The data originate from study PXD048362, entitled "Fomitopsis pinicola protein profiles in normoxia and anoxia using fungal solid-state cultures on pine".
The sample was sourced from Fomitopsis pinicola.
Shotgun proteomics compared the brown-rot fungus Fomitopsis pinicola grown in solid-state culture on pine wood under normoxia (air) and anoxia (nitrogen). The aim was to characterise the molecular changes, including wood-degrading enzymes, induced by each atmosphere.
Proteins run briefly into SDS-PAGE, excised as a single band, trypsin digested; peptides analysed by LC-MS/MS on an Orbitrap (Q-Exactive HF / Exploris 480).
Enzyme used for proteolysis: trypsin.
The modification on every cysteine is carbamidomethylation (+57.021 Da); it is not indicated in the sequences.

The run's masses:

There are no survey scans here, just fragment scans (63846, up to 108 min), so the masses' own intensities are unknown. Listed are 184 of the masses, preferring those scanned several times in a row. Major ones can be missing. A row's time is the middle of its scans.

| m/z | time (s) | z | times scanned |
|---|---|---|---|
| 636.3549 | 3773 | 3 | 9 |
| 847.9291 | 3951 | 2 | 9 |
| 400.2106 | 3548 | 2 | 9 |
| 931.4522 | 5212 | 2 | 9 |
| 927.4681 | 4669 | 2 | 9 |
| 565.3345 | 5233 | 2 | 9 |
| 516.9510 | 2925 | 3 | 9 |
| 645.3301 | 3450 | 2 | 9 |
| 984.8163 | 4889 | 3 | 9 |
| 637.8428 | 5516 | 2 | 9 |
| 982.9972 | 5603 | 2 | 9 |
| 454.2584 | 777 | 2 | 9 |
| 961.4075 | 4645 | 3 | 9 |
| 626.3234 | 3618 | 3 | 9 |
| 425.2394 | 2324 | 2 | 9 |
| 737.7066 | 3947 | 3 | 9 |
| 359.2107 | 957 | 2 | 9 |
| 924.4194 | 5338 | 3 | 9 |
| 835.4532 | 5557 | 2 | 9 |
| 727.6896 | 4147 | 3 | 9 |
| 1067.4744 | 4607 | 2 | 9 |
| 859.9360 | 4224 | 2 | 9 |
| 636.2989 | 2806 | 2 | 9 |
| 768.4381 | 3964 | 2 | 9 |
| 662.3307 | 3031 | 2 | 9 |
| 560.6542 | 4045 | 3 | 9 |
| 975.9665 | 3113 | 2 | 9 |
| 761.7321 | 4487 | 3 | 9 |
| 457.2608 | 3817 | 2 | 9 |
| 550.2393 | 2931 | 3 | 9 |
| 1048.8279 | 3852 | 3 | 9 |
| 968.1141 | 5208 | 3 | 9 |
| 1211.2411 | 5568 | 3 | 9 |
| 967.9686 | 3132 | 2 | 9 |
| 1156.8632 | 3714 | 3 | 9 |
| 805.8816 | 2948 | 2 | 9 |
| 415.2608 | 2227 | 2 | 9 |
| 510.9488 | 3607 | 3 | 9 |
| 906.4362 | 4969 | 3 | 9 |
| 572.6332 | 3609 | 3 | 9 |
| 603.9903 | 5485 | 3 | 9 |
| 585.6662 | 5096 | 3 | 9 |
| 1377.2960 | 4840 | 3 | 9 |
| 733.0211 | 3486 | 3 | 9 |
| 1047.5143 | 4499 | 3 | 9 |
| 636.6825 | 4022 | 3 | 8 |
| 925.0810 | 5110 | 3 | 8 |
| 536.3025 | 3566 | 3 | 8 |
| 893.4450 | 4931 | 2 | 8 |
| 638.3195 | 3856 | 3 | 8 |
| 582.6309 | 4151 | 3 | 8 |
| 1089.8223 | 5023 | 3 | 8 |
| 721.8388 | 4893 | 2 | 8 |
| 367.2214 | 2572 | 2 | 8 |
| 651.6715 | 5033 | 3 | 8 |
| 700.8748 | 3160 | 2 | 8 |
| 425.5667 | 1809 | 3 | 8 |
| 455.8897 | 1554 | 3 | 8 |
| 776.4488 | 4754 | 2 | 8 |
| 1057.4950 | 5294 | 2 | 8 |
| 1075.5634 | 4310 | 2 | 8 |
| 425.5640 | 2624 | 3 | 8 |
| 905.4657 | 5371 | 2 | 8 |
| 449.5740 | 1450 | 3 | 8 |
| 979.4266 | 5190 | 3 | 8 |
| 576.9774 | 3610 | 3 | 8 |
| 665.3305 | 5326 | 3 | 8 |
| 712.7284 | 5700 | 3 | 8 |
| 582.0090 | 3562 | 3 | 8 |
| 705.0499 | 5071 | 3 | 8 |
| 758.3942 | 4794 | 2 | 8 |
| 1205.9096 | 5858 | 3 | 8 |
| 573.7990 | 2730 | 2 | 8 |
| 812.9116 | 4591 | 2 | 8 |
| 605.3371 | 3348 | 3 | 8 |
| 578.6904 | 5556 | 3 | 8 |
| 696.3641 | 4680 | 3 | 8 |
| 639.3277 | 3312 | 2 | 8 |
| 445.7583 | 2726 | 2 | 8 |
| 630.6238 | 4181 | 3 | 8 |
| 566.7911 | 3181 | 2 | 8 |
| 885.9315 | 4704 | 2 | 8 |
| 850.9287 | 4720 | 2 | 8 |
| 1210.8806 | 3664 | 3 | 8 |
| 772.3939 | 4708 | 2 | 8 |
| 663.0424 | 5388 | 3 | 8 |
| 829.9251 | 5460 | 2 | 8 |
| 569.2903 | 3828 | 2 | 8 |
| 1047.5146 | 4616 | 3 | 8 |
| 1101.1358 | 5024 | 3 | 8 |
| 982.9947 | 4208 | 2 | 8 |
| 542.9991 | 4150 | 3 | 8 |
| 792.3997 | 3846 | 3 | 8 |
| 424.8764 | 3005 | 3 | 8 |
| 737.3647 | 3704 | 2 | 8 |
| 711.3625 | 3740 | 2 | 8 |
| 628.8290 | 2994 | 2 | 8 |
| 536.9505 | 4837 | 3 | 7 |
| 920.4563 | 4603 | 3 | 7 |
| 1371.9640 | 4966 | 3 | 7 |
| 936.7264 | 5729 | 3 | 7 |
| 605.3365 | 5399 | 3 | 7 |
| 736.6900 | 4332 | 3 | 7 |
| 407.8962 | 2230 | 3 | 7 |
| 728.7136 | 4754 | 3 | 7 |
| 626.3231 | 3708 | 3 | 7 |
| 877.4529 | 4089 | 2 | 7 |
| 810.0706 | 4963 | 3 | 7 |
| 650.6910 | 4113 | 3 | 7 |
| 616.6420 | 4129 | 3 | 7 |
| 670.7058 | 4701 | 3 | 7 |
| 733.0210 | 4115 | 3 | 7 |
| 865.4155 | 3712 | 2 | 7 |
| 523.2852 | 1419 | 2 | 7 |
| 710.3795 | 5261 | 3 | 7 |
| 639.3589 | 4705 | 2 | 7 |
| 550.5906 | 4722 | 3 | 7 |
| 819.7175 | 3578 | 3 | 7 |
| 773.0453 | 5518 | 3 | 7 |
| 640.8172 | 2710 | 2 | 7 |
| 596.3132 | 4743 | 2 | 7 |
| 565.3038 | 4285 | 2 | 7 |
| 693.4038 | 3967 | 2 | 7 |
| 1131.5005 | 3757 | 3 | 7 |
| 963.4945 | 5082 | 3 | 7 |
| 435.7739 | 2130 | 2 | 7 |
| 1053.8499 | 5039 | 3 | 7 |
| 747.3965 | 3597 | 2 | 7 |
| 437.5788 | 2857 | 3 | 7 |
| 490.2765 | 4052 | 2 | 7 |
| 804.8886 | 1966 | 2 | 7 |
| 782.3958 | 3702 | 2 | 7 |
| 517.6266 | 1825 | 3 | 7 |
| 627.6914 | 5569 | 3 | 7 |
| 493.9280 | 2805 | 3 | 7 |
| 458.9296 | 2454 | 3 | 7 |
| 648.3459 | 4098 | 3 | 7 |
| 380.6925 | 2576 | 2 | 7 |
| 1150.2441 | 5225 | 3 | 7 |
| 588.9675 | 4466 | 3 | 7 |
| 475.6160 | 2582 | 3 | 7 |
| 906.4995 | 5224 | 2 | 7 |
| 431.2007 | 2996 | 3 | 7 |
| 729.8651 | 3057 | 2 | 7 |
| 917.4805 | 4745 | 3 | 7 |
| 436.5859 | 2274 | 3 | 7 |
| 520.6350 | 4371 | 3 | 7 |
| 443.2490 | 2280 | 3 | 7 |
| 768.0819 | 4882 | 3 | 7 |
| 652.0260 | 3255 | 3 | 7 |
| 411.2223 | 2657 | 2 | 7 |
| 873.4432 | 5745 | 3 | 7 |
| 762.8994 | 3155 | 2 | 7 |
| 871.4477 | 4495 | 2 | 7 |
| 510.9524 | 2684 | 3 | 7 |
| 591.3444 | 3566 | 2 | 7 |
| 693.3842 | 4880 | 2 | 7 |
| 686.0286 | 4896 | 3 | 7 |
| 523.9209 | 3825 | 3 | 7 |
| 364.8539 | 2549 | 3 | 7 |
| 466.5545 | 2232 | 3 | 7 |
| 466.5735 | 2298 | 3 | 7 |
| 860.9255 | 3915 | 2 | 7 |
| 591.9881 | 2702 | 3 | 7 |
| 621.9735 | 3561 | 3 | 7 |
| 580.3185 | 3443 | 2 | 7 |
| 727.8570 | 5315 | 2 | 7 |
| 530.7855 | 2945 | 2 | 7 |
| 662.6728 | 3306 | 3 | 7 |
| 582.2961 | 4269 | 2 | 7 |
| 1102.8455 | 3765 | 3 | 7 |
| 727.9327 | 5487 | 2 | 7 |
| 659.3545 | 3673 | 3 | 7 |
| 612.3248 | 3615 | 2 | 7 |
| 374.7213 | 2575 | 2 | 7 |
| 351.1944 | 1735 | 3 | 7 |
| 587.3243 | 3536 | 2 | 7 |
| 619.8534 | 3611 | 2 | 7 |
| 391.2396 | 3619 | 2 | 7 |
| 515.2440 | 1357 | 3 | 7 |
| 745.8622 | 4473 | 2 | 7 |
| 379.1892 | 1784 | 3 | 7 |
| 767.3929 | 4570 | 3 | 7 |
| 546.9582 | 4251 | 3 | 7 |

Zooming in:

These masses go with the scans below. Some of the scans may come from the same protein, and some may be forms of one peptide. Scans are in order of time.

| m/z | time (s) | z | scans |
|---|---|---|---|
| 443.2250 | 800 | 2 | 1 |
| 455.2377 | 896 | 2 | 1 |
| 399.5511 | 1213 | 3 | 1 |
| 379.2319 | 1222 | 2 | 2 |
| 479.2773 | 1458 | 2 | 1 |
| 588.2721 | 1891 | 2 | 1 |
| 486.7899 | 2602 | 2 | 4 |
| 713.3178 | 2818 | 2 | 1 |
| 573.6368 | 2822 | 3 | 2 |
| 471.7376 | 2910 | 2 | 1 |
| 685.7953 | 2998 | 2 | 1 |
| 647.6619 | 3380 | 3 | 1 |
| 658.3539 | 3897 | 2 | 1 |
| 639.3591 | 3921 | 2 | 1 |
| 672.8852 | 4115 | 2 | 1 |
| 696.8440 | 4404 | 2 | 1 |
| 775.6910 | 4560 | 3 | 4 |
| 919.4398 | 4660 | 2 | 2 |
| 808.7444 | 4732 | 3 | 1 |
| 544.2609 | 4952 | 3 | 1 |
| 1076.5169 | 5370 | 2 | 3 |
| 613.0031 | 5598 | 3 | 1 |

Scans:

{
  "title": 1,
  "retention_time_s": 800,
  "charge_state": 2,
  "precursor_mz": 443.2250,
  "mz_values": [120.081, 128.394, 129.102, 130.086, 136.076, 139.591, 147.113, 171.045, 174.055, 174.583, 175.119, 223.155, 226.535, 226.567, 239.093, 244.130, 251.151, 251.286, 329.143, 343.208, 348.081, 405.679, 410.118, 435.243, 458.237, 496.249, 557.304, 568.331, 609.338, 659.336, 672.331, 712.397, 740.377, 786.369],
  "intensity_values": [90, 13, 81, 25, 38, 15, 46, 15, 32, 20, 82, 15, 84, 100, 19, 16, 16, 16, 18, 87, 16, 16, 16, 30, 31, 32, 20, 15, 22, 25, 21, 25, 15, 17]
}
Explained peaks: 175.12 = y1 +R, 343.21 = y3 +PA, 458.24 = y4 +D, 557.30 = y5 +V, 672.33 = y6 +D, 786.37 = y7 +N, 329.14 = b3 +VND
Ranking:
1) VNDVDPAR [99%]

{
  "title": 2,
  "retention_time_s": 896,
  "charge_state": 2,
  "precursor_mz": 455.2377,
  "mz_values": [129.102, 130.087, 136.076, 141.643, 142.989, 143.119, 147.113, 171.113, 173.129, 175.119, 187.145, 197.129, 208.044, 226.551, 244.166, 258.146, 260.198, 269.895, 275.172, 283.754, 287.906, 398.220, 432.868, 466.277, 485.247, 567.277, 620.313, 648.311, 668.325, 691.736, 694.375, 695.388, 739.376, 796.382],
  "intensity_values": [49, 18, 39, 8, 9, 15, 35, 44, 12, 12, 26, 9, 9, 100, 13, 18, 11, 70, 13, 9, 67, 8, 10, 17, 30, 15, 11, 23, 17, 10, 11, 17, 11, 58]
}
Explained peaks: 147.11 = y1 +K, 275.17 = y2 +Q, 567.28 = y4 +YE, 668.33 = y5 +T, 796.38 = y7 +GA, 171.11 = b2 +IG, 129.10 = y1-18, 130.09 = y1-17, 258.15 = y2-17, 143.12 = a2, 136.08 = immonium Y
Ranking:
1) IGATYEQK [99%]

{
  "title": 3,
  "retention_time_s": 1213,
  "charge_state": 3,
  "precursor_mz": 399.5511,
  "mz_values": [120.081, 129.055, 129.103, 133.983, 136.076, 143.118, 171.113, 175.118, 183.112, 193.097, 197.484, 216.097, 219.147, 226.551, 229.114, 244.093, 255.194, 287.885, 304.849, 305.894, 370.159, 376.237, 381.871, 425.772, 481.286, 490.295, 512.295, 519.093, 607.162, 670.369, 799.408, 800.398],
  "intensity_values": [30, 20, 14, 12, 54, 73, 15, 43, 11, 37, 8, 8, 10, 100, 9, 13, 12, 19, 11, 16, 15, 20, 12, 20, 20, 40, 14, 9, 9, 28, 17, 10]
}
Explained peaks: 175.12 = y1 +R, 512.30 = y4 +ISH, 670.37 = y6 +GT, 799.41 = y7 +E, 171.11 = b2 +AV, 143.12 = a2
Ranking:
1) AVLNEGTISHR [85%]

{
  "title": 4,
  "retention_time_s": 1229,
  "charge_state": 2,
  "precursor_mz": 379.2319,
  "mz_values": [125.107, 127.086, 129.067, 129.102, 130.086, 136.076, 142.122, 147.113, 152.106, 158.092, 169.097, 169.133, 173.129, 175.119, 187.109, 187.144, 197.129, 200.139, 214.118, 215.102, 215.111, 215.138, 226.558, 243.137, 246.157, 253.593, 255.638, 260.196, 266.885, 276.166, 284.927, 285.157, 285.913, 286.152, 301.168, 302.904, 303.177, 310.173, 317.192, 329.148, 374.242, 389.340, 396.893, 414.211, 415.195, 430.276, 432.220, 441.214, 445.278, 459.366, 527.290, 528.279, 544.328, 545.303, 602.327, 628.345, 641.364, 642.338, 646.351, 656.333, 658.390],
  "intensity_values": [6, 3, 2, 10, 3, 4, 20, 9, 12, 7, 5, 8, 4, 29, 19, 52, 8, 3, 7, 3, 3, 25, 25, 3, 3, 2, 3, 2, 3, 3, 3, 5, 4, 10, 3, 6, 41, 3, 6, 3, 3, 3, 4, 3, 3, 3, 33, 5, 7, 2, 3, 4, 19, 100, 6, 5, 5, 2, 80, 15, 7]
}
Explained peaks: 147.11 = y1 +K, 260.20 = y2 +I, 374.24 = y3 +N, 445.28 = y4 +A, 658.39 = y6 +NV, 214.12 = b2 +VN, 129.10 = y1-18, 130.09 = y1-17, 641.36 = y6-17
Ranking:
1) VNVANIK [85%]

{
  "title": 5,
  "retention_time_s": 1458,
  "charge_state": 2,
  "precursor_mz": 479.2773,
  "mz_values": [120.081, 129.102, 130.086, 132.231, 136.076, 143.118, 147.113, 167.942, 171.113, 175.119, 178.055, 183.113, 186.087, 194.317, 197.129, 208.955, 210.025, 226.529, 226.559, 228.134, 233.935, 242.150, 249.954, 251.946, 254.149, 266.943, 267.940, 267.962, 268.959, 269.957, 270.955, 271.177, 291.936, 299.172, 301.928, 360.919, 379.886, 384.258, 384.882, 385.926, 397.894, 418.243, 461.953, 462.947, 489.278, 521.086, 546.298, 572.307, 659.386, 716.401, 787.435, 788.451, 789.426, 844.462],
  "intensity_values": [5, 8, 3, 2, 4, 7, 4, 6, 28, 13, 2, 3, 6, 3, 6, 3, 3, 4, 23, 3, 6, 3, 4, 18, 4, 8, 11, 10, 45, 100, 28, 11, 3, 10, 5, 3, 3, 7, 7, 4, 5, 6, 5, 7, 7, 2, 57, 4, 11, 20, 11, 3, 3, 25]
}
Explained peaks: 175.12 = y1 +R, 418.24 = y4 +TAA, 489.28 = y5 +A, 546.30 = y6 +G, 659.39 = y7 +L, 716.40 = y8 +G, 787.44 = y9 +A, 844.46 = y10 +G, 171.11 = b2 +LG, 242.15 = b3 +A, 299.17 = b4 +G, 143.12 = a2, 271.18 = a4, 186.09 = internal GAG, 228.13 = internal GLG
Ranking:
1) LGAGLGATAAR [99%]

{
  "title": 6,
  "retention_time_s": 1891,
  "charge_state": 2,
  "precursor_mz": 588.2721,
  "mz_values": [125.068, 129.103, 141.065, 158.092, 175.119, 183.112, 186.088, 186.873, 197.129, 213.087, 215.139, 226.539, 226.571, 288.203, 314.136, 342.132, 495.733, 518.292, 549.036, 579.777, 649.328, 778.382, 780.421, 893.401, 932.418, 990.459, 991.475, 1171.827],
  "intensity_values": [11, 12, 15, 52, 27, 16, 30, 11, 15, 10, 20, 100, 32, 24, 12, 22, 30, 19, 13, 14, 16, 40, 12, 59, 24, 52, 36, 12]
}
Explained peaks: 175.12 = y1 +R, 288.20 = y2 +I, 518.29 = y4 +TE, 649.33 = y5 +M, 778.38 = y6 +E, 893.40 = y7 +D, 990.46 = y8 +P, 495.73 = y8^2, 186.09 = b2 +NA, 158.09 = a2, 213.09 = internal PD, 342.13 = internal PDE
Ranking:
1) NAPDEMTEIR [99%]

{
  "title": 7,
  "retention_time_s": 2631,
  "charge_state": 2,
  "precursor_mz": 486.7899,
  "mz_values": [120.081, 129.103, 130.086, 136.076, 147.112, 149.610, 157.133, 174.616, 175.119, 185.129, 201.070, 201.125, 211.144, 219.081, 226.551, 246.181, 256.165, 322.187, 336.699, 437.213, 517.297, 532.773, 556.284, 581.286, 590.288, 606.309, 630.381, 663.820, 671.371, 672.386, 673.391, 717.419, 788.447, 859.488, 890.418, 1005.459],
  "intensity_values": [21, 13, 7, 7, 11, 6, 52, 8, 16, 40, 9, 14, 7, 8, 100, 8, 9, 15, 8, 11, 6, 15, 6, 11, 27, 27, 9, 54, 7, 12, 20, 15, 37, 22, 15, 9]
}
Explained peaks: 147.11 = y1 +K, 246.18 = y2 +V, 517.30 = y5 +GDV, 630.38 = y6 +L, 717.42 = y7 +S, 788.45 = y8 +A, 859.49 = y9 +A, 185.13 = b2 +IA, 256.17 = b3 +A, 129.10 = y1-18, 130.09 = y1-17, 157.13 = a2
Ranking:
1) IAASLGDVVK [99%]

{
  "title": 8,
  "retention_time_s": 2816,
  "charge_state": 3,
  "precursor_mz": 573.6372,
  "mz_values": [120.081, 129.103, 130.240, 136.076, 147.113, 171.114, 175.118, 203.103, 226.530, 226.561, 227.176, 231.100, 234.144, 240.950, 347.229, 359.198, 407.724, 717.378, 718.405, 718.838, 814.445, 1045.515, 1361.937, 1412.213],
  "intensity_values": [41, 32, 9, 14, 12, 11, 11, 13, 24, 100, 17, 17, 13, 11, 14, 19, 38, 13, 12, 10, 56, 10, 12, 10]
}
Explained peaks: 147.11 = y1 +K, 717.38 = y8, 359.20 = y8^2, 814.45 = y9 +P, 407.72 = y9^2, 231.10 = b2 +TE, 129.10 = y1-18, 203.10 = a2, 120.08 = immonium F
Ranking:
1) TEVSLEFVPPSGSGGKK [90%]

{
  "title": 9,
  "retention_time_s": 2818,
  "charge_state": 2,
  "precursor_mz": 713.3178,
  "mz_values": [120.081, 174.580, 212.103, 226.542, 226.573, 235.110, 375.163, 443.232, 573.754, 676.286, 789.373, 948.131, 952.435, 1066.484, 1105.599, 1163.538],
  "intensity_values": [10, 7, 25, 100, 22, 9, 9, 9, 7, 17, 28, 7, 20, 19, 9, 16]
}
Explained peaks: 676.29 = y5, 789.37 = y6 +I, 952.44 = y7 +Y, 1066.48 = y8 +N, 1163.54 = y9 +P, 573.75 = y9-17^2, 235.11 = a2, 375.16 = internal PNY, 120.08 = immonium F
Ranking:
1) FDPNYIENEER [65%]
2) FDPNYLENEER [30%]
The I/L forms fit the peaks equally well.

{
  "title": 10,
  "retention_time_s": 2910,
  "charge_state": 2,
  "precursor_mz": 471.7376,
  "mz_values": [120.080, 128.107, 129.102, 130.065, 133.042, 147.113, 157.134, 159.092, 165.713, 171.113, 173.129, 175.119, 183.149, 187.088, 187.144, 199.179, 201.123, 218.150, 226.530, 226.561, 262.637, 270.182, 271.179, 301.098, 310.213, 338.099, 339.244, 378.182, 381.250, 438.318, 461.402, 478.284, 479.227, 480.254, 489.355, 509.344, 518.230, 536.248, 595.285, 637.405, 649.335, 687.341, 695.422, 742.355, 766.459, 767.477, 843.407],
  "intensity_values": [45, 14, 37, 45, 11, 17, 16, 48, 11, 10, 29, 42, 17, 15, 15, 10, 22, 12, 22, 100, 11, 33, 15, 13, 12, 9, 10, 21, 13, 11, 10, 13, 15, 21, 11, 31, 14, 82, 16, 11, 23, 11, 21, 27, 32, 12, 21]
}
Explained peaks: 175.12 = y1 +R, 480.25 = y4 +GFT, 595.29 = y5 +D, 742.36 = y6 +F, 843.41 = y7 +T, 201.12 = b2 +VT, 173.13 = a2, 120.08 = immonium F
Ranking:
1) VTFDGFTR [99%]

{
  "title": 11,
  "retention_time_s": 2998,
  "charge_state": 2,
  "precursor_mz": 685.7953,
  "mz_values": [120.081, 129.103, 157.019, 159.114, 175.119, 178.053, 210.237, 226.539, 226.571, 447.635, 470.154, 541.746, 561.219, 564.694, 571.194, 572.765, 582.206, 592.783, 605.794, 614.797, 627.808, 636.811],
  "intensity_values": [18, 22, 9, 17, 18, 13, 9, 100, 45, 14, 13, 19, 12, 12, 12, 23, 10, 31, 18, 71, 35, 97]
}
Explained peaks: no assignments
Ranking: no confident match

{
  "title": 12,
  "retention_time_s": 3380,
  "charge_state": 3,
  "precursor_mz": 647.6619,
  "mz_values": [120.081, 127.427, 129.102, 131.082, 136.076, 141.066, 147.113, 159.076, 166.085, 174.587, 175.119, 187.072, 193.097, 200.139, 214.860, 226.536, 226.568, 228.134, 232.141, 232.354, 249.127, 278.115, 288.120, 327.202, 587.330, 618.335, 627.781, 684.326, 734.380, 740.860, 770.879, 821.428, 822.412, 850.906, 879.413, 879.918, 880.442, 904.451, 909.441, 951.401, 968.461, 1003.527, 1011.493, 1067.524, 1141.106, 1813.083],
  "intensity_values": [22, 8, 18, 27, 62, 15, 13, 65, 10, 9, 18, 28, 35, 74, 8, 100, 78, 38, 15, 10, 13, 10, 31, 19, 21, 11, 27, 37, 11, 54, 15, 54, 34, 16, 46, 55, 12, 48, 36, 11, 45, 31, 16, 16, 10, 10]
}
Explained peaks: 175.12 = y1 +R, 232.14 = y2 +G, 909.44 = y8, 770.88 = y14^2, 159.08 = b2 +SA, 288.12 = b3 +E, 141.07 = b2-18, 131.08 = a2, 120.08 = immonium F, 136.08 = immonium Y
Ranking:
1) SAEIFAAIQTPSKDYSGR [90%]
Looks chimeric with: NLVM[+15.9949]SFNQIGR/2 at m/z 647.83, with 228.13 = b2, 327.20 = b3, 587.33 = y5, 821.43 = y7, 968.46 = y8, 1067.52 = y9

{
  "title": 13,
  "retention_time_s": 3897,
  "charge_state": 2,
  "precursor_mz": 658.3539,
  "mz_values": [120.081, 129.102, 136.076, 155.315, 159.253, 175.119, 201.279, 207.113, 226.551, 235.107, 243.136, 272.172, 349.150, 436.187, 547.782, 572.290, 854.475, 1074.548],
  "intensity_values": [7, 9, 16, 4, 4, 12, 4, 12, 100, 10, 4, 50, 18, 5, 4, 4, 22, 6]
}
Explained peaks: 175.12 = y1 +R, 272.17 = y2 +P, 854.48 = y8, 235.11 = b2 +AY, 349.15 = b3 +N, 207.11 = a2, 136.08 = immonium Y
Ranking:
1) AYNLPVSLADPR [90%]

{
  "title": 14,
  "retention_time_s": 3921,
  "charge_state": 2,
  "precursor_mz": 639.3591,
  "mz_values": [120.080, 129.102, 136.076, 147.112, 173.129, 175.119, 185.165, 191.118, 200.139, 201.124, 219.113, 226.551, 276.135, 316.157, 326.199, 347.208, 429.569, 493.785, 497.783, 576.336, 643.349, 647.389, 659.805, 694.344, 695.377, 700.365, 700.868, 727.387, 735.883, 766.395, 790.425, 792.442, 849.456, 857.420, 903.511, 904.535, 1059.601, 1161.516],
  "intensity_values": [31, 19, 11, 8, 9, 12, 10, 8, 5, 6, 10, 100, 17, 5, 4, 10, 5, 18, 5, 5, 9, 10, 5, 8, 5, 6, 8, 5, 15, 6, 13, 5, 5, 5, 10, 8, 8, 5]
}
Explained peaks: 147.11 = y1 +K, 576.34 = y6, 790.43 = y8 +DV, 903.51 = y9 +I, 1059.60 = y11 +GV, 219.11 = b2 +FA, 276.14 = b3 +G, 129.10 = y1-18, 191.12 = a2, 120.08 = immonium F
Ranking:
1) FAGVIDVASGTIK [99%]

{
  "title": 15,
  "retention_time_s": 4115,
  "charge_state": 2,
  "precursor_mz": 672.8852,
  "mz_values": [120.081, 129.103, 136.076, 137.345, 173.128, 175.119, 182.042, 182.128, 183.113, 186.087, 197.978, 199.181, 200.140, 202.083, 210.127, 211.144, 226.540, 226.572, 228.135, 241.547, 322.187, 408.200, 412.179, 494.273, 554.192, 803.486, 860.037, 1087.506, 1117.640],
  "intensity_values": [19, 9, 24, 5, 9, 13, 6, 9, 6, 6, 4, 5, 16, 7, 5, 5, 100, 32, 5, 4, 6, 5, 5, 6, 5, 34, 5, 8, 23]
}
Explained peaks: 175.12 = y1 +R, 494.27 = y4 +FTA, 803.49 = y7 +PIV, 1117.64 = y10 +SNL, 228.14 = b2 +QV, 210.13 = b2-18, 200.14 = a2, 120.08 = immonium F
Ranking:
1) QVSNLPIVFTAR [90%]

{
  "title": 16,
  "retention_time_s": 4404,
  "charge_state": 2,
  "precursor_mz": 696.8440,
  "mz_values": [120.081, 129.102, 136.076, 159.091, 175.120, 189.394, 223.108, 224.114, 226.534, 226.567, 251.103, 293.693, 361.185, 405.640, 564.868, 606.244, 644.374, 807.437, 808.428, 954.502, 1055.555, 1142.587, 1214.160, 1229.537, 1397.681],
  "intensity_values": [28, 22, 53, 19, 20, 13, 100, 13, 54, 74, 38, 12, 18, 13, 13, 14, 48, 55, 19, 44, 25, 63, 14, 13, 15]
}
Explained peaks: 175.12 = y1 +R, 361.19 = y3 +GE, 644.37 = y6 +GLI, 807.44 = y7 +Y, 954.50 = y8 +F, 1055.56 = y9 +T, 1142.59 = y10 +S, 251.10 = b2 +SY, 223.11 = a2, 120.08 = immonium F, 136.08 = immonium Y
Ranking:
1) SYSTFYGLIGER [99%]

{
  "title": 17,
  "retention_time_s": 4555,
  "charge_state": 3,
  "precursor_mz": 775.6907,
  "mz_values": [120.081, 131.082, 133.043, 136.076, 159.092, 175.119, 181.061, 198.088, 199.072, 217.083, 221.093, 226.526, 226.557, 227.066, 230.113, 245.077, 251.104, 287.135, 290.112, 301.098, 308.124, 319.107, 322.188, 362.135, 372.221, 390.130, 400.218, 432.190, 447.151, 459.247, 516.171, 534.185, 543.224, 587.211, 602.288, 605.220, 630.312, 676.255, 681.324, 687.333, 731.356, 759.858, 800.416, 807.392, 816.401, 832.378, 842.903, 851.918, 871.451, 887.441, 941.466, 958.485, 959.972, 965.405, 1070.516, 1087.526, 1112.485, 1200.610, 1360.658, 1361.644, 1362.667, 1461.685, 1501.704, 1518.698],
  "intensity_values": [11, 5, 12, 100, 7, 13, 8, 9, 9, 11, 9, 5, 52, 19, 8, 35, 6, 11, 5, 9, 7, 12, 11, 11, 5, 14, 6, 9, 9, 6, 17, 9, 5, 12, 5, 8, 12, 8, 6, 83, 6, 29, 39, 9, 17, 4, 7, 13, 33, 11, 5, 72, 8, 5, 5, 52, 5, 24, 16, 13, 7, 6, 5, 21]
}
Explained peaks: 175.12 = y1 +R, 322.19 = y2 +F, 459.25 = y3 +H, 630.31 = y5 +GN, 687.33 = y6 +G, 800.42 = y7 +I, 871.45 = y8 +A, 958.49 = y9 +S, 1087.53 = y10 +E, 1200.61 = y11 +L, 1360.66 = y12 +C, 1461.69 = y13 +T, 731.36 = y13^2, 1518.70 = y14 +G, 759.86 = y14^2, 816.40 = y15^2 +L, 851.92 = y16^2 +A, 887.44 = y17^2 +A, 245.08 = b2 +ED, 941.47 = y9-17, 1070.52 = y10-17, 1501.70 = y14-17, 807.39 = y15-18^2, 842.90 = y16-18^2, 227.07 = b2-18, 390.13 = b3-18, 447.15 = b4-18, 534.19 = b5-18, 605.22 = b6-18, 676.26 = b7-18, 217.08 = a2, 221.09 = internal YG, 230.11 = internal SAA, 287.14 = internal GSAA, 290.11 = internal YGS-18, 301.10 = internal GTC-18, 308.12 = internal YGS, 319.11 = internal GTC, 432.19 = internal LGTC, 120.08 = immonium F, 133.04 = immonium C(cam), 136.08 = immonium Y
Ranking:
1) EDYGSAALGTCLESAIGGNHFR [99%]

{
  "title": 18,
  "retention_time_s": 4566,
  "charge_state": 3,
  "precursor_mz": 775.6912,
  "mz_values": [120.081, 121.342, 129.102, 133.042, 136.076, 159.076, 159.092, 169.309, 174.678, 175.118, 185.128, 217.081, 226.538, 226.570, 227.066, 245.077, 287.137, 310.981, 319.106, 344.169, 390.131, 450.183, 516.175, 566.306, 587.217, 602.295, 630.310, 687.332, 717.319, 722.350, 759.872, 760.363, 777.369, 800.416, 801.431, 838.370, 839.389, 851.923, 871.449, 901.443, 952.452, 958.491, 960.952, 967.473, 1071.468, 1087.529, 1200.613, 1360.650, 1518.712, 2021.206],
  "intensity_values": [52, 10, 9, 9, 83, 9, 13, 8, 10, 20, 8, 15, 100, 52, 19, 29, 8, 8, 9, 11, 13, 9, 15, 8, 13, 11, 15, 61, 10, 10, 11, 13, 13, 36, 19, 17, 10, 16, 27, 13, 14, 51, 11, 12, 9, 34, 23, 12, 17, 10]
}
Same precursor as scan 17 and at about the same time. Recurring here: scan 17's y8, y9, y10, y11, y12, y14, y14^2 and y16^2.
Explained peaks: 175.12 = y1 +R, 630.31 = y5, 687.33 = y6 +G, 344.17 = y6^2, 800.42 = y7 +I, 871.45 = y8 +A, 958.49 = y9 +S, 1087.53 = y10 +E, 1200.61 = y11 +L, 1360.65 = y12 +C, 1518.71 = y14 +GT, 759.87 = y14^2, 851.92 = y16^2 +AL, 245.08 = b2 +ED, 722.35 = y13-18^2, 227.07 = b2-18, 390.13 = b3-18, 217.08 = a2, 159.08 = internal SA, 185.13 = internal AL, 287.14 = internal GSAA, 319.11 = internal GTC, 120.08 = immonium F, 133.04 = immonium C(cam), 136.08 = immonium Y
Ranking:
1) EDYGSAALGTCLESAIGGNHFR [99%]

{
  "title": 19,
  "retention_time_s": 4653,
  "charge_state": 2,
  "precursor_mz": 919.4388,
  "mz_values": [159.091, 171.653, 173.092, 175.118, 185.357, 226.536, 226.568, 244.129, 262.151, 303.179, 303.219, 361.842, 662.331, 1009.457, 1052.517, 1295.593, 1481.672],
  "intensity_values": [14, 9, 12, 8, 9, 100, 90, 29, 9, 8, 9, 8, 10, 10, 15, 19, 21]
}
Explained peaks: 175.12 = y1 +R, 262.15 = y2 +S, 1052.52 = y9, 1295.59 = y11 +NE, 1481.67 = y12 +W, 173.09 = b2 +TA, 244.13 = b3 +A, 159.09 = immonium W
Ranking:
1) TAAIWNENEFSALESR [90%]

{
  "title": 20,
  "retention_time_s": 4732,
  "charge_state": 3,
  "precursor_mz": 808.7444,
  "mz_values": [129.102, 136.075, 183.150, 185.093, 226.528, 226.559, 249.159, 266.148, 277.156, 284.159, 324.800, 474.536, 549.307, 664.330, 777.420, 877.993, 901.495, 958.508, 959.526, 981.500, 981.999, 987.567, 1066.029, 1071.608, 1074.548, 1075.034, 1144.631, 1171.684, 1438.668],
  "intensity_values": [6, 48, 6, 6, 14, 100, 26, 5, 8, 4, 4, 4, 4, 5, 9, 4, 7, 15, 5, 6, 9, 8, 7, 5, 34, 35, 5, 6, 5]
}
Explained peaks: 549.31 = y4, 664.33 = y5 +D, 777.42 = y6 +I, 987.57 = y8 +PI, 981.50 = y17^2, 1074.55 = y19^2 +GE, 277.16 = b2 +YL, 1066.03 = y19-17^2, 249.16 = a2, 136.08 = immonium Y, 982.00 = y17^2+i
Ranking:
1) YLGEETARPAYGEPIIDVFQR [90%]

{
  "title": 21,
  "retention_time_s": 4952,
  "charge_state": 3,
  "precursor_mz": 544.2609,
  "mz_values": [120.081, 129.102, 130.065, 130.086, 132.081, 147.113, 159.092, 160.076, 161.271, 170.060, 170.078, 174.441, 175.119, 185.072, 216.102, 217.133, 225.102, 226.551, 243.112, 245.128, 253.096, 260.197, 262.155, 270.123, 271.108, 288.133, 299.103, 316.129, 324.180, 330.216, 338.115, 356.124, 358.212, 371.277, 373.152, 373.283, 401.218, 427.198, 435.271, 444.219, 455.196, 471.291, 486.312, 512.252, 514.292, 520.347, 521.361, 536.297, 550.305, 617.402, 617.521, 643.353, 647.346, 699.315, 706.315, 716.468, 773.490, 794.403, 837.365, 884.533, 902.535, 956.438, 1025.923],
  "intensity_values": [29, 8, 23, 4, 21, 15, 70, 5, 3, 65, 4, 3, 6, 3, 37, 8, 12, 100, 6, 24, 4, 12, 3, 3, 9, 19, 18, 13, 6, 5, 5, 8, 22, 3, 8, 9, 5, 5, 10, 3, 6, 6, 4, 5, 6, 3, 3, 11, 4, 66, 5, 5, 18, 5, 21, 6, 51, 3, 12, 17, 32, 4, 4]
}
Explained peaks: 175.12 = y1 +R, 435.27 = y3 +FL, 550.31 = y4 +D, 647.35 = y5 +P, 324.18 = y5^2, 706.32 = b6, 837.37 = b7 +M, 120.08 = immonium F
Ranking:
1) GRYDVDMFPDFLR [90%]
Looks chimeric with: WEGVPFILK/2 at m/z 544.81, with 147.11 = y1, 260.20 = y2, 316.13 = b2, 373.15 = b3, 373.28 = y3, 520.35 = y4, 617.40 = y5, 716.47 = y6, 773.49 = y7, 902.54 = y8

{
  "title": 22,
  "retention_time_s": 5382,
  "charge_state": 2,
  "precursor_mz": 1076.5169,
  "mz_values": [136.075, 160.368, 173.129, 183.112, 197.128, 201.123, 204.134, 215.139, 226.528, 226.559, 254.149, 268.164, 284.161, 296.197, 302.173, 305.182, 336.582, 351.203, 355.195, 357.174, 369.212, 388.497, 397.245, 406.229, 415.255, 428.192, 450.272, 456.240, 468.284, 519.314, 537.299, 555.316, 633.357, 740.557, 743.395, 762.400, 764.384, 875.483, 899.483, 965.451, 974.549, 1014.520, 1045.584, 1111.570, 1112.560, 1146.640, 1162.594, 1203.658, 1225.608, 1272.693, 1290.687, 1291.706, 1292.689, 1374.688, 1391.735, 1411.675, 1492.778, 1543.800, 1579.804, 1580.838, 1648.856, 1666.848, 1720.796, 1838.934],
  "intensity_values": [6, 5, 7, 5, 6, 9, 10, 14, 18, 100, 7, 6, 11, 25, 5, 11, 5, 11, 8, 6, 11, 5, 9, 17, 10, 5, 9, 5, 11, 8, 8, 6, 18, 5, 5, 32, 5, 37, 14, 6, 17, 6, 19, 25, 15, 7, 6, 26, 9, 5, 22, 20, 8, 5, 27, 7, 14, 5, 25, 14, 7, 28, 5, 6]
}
Explained peaks: 468.28 = y3 +HRR, 555.32 = y4 +S, 1579.80 = y14, 1666.85 = y15 +S, 450.27 = y3-18, 537.30 = y4-18, 1720.80 = y16-17
Ranking:
1) LADDASHSQSWSAVAASHRR [60%]
Looks chimeric with: LTVTASSTTSGTAVIENLTTGK/2 at m/z 1076.57, with 204.13 = y2, 215.14 = b2, 305.18 = y3, 406.23 = y4, 415.26 = b4, 519.31 = y5, 633.36 = y6, 762.40 = y7, 875.48 = y8, 974.55 = y9, 1045.58 = y10, 1146.64 = y11, 1203.66 = y12, 1290.69 = y13, 1391.74 = y14, 1492.78 = y15, 1838.93 = y19

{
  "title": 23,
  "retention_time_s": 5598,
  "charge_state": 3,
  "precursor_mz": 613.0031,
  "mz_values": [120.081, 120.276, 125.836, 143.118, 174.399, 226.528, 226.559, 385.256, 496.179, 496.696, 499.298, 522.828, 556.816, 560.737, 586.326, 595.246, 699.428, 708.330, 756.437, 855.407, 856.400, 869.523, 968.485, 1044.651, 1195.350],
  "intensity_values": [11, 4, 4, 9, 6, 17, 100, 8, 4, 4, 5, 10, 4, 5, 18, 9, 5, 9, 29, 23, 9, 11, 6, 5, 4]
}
Explained peaks: 385.26 = y3 +PIR, 499.30 = y4 +N, 586.33 = y5 +S, 756.44 = y7 +GL, 869.52 = y8 +L, 496.18 = b4, 595.25 = b5 +V, 708.33 = b6 +L, 855.41 = b7 +F, 968.49 = b8 +I, 120.08 = immonium F
Ranking:
1) DDQHVLFILGLSNPIR [99%]

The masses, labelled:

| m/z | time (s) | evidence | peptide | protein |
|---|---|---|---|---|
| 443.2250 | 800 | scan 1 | VNDVDPAR | MI domain-containing protein (S8E5C5) |
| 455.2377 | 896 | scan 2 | IGATYEQK | Pentafunctional AROM polypeptide (S8DNY5) |
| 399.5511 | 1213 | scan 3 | AVLNEGTISHR | MI domain-containing protein (S8E5C5) |
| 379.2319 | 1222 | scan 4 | VNVANIK | MI domain-containing protein (S8E5C5) |
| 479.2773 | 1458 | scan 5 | LGAGLGATAAR | FACT complex subunit POB3 (S8E236) |
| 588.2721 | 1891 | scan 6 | NAPDEMTEIR | FACT complex subunit POB3 (S8E236) |
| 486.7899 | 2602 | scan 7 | IAASLGDVVK | Pentafunctional AROM polypeptide (S8DNY5) |
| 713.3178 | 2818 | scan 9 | FDPNYIENEER (I or L uncertain) | MI domain-containing protein (S8E5C5) |
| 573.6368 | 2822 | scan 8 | TEVSLEFVPPSGSGGKK | FACT complex subunit POB3 (S8E236) |
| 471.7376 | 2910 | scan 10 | VTFDGFTR | FACT complex subunit POB3 (S8E236) |
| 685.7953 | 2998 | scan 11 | not assigned | - |
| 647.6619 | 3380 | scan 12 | SAEIFAAIQTPSKDYSGR | Pentafunctional AROM polypeptide (S8DNY5) |
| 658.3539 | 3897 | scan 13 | AYNLPVSLADPR | Pentafunctional AROM polypeptide (S8DNY5) |
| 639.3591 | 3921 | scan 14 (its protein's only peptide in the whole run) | FAGVIDVASGTIK | Homoserine dehydrogenase (A0A165QA06) (rests on one peptide) |
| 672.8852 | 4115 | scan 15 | QVSNLPIVFTAR | Pentafunctional AROM polypeptide (S8DNY5) |
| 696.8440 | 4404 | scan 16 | SYSTFYGLIGER | MI domain-containing protein (S8E5C5) |
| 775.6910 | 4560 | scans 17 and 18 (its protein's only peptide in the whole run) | EDYGSAALGTCLESAIGGNHFR | Uncharacterized protein (S8E589) (rests on one peptide) |
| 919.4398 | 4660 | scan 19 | TAAIWNENEFSALESR | Pentafunctional AROM polypeptide (S8DNY5) |
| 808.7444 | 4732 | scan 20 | YLGEETARPAYGEPIIDVFQR | Pentafunctional AROM polypeptide (S8DNY5) |
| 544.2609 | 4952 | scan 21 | GRYDVDMFPDFLR | FACT complex subunit POB3 (S8E236) |
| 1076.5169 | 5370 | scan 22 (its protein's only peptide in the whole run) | LADDASHSQSWSAVAASHRR (uncertain) | RING-type domain-containing protein (A0A165MKV7), if the peptide is right (rests on one peptide) |
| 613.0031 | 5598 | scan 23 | DDQHVLFILGLSNPIR | FACT complex subunit POB3 (S8E236) |

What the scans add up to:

- Scans 1, 3, 4, 9 and 16: 5 peptides of MI domain-containing protein (FOMPIDRAFT_1148765, S8E5C5, Fomitopsis schrenkii). These scans cover residues 54-61, 155-161, 303-313, 369-379 and 476-487 of its 819 residues.
- Scans 2, 7, 12, 13, 15, 19 and 20: 7 peptides of Pentafunctional AROM polypeptide (FOMPIDRAFT_67286, S8DNY5, Fomitopsis schrenkii). These scans cover residues 195-228, 323-334, 372-379, 997-1017, 1150-1161 and 1239-1248 of its 1619 residues.
- Scans 5, 6, 8, 10, 21 and 23: 6 peptides of FACT complex subunit POB3 (FOMPIDRAFT_1128358, S8E236, Fomitopsis schrenkii). These scans cover residues 69-76, 142-158, 161-170, 233-245, 269-284 and 400-410 of its 616 residues.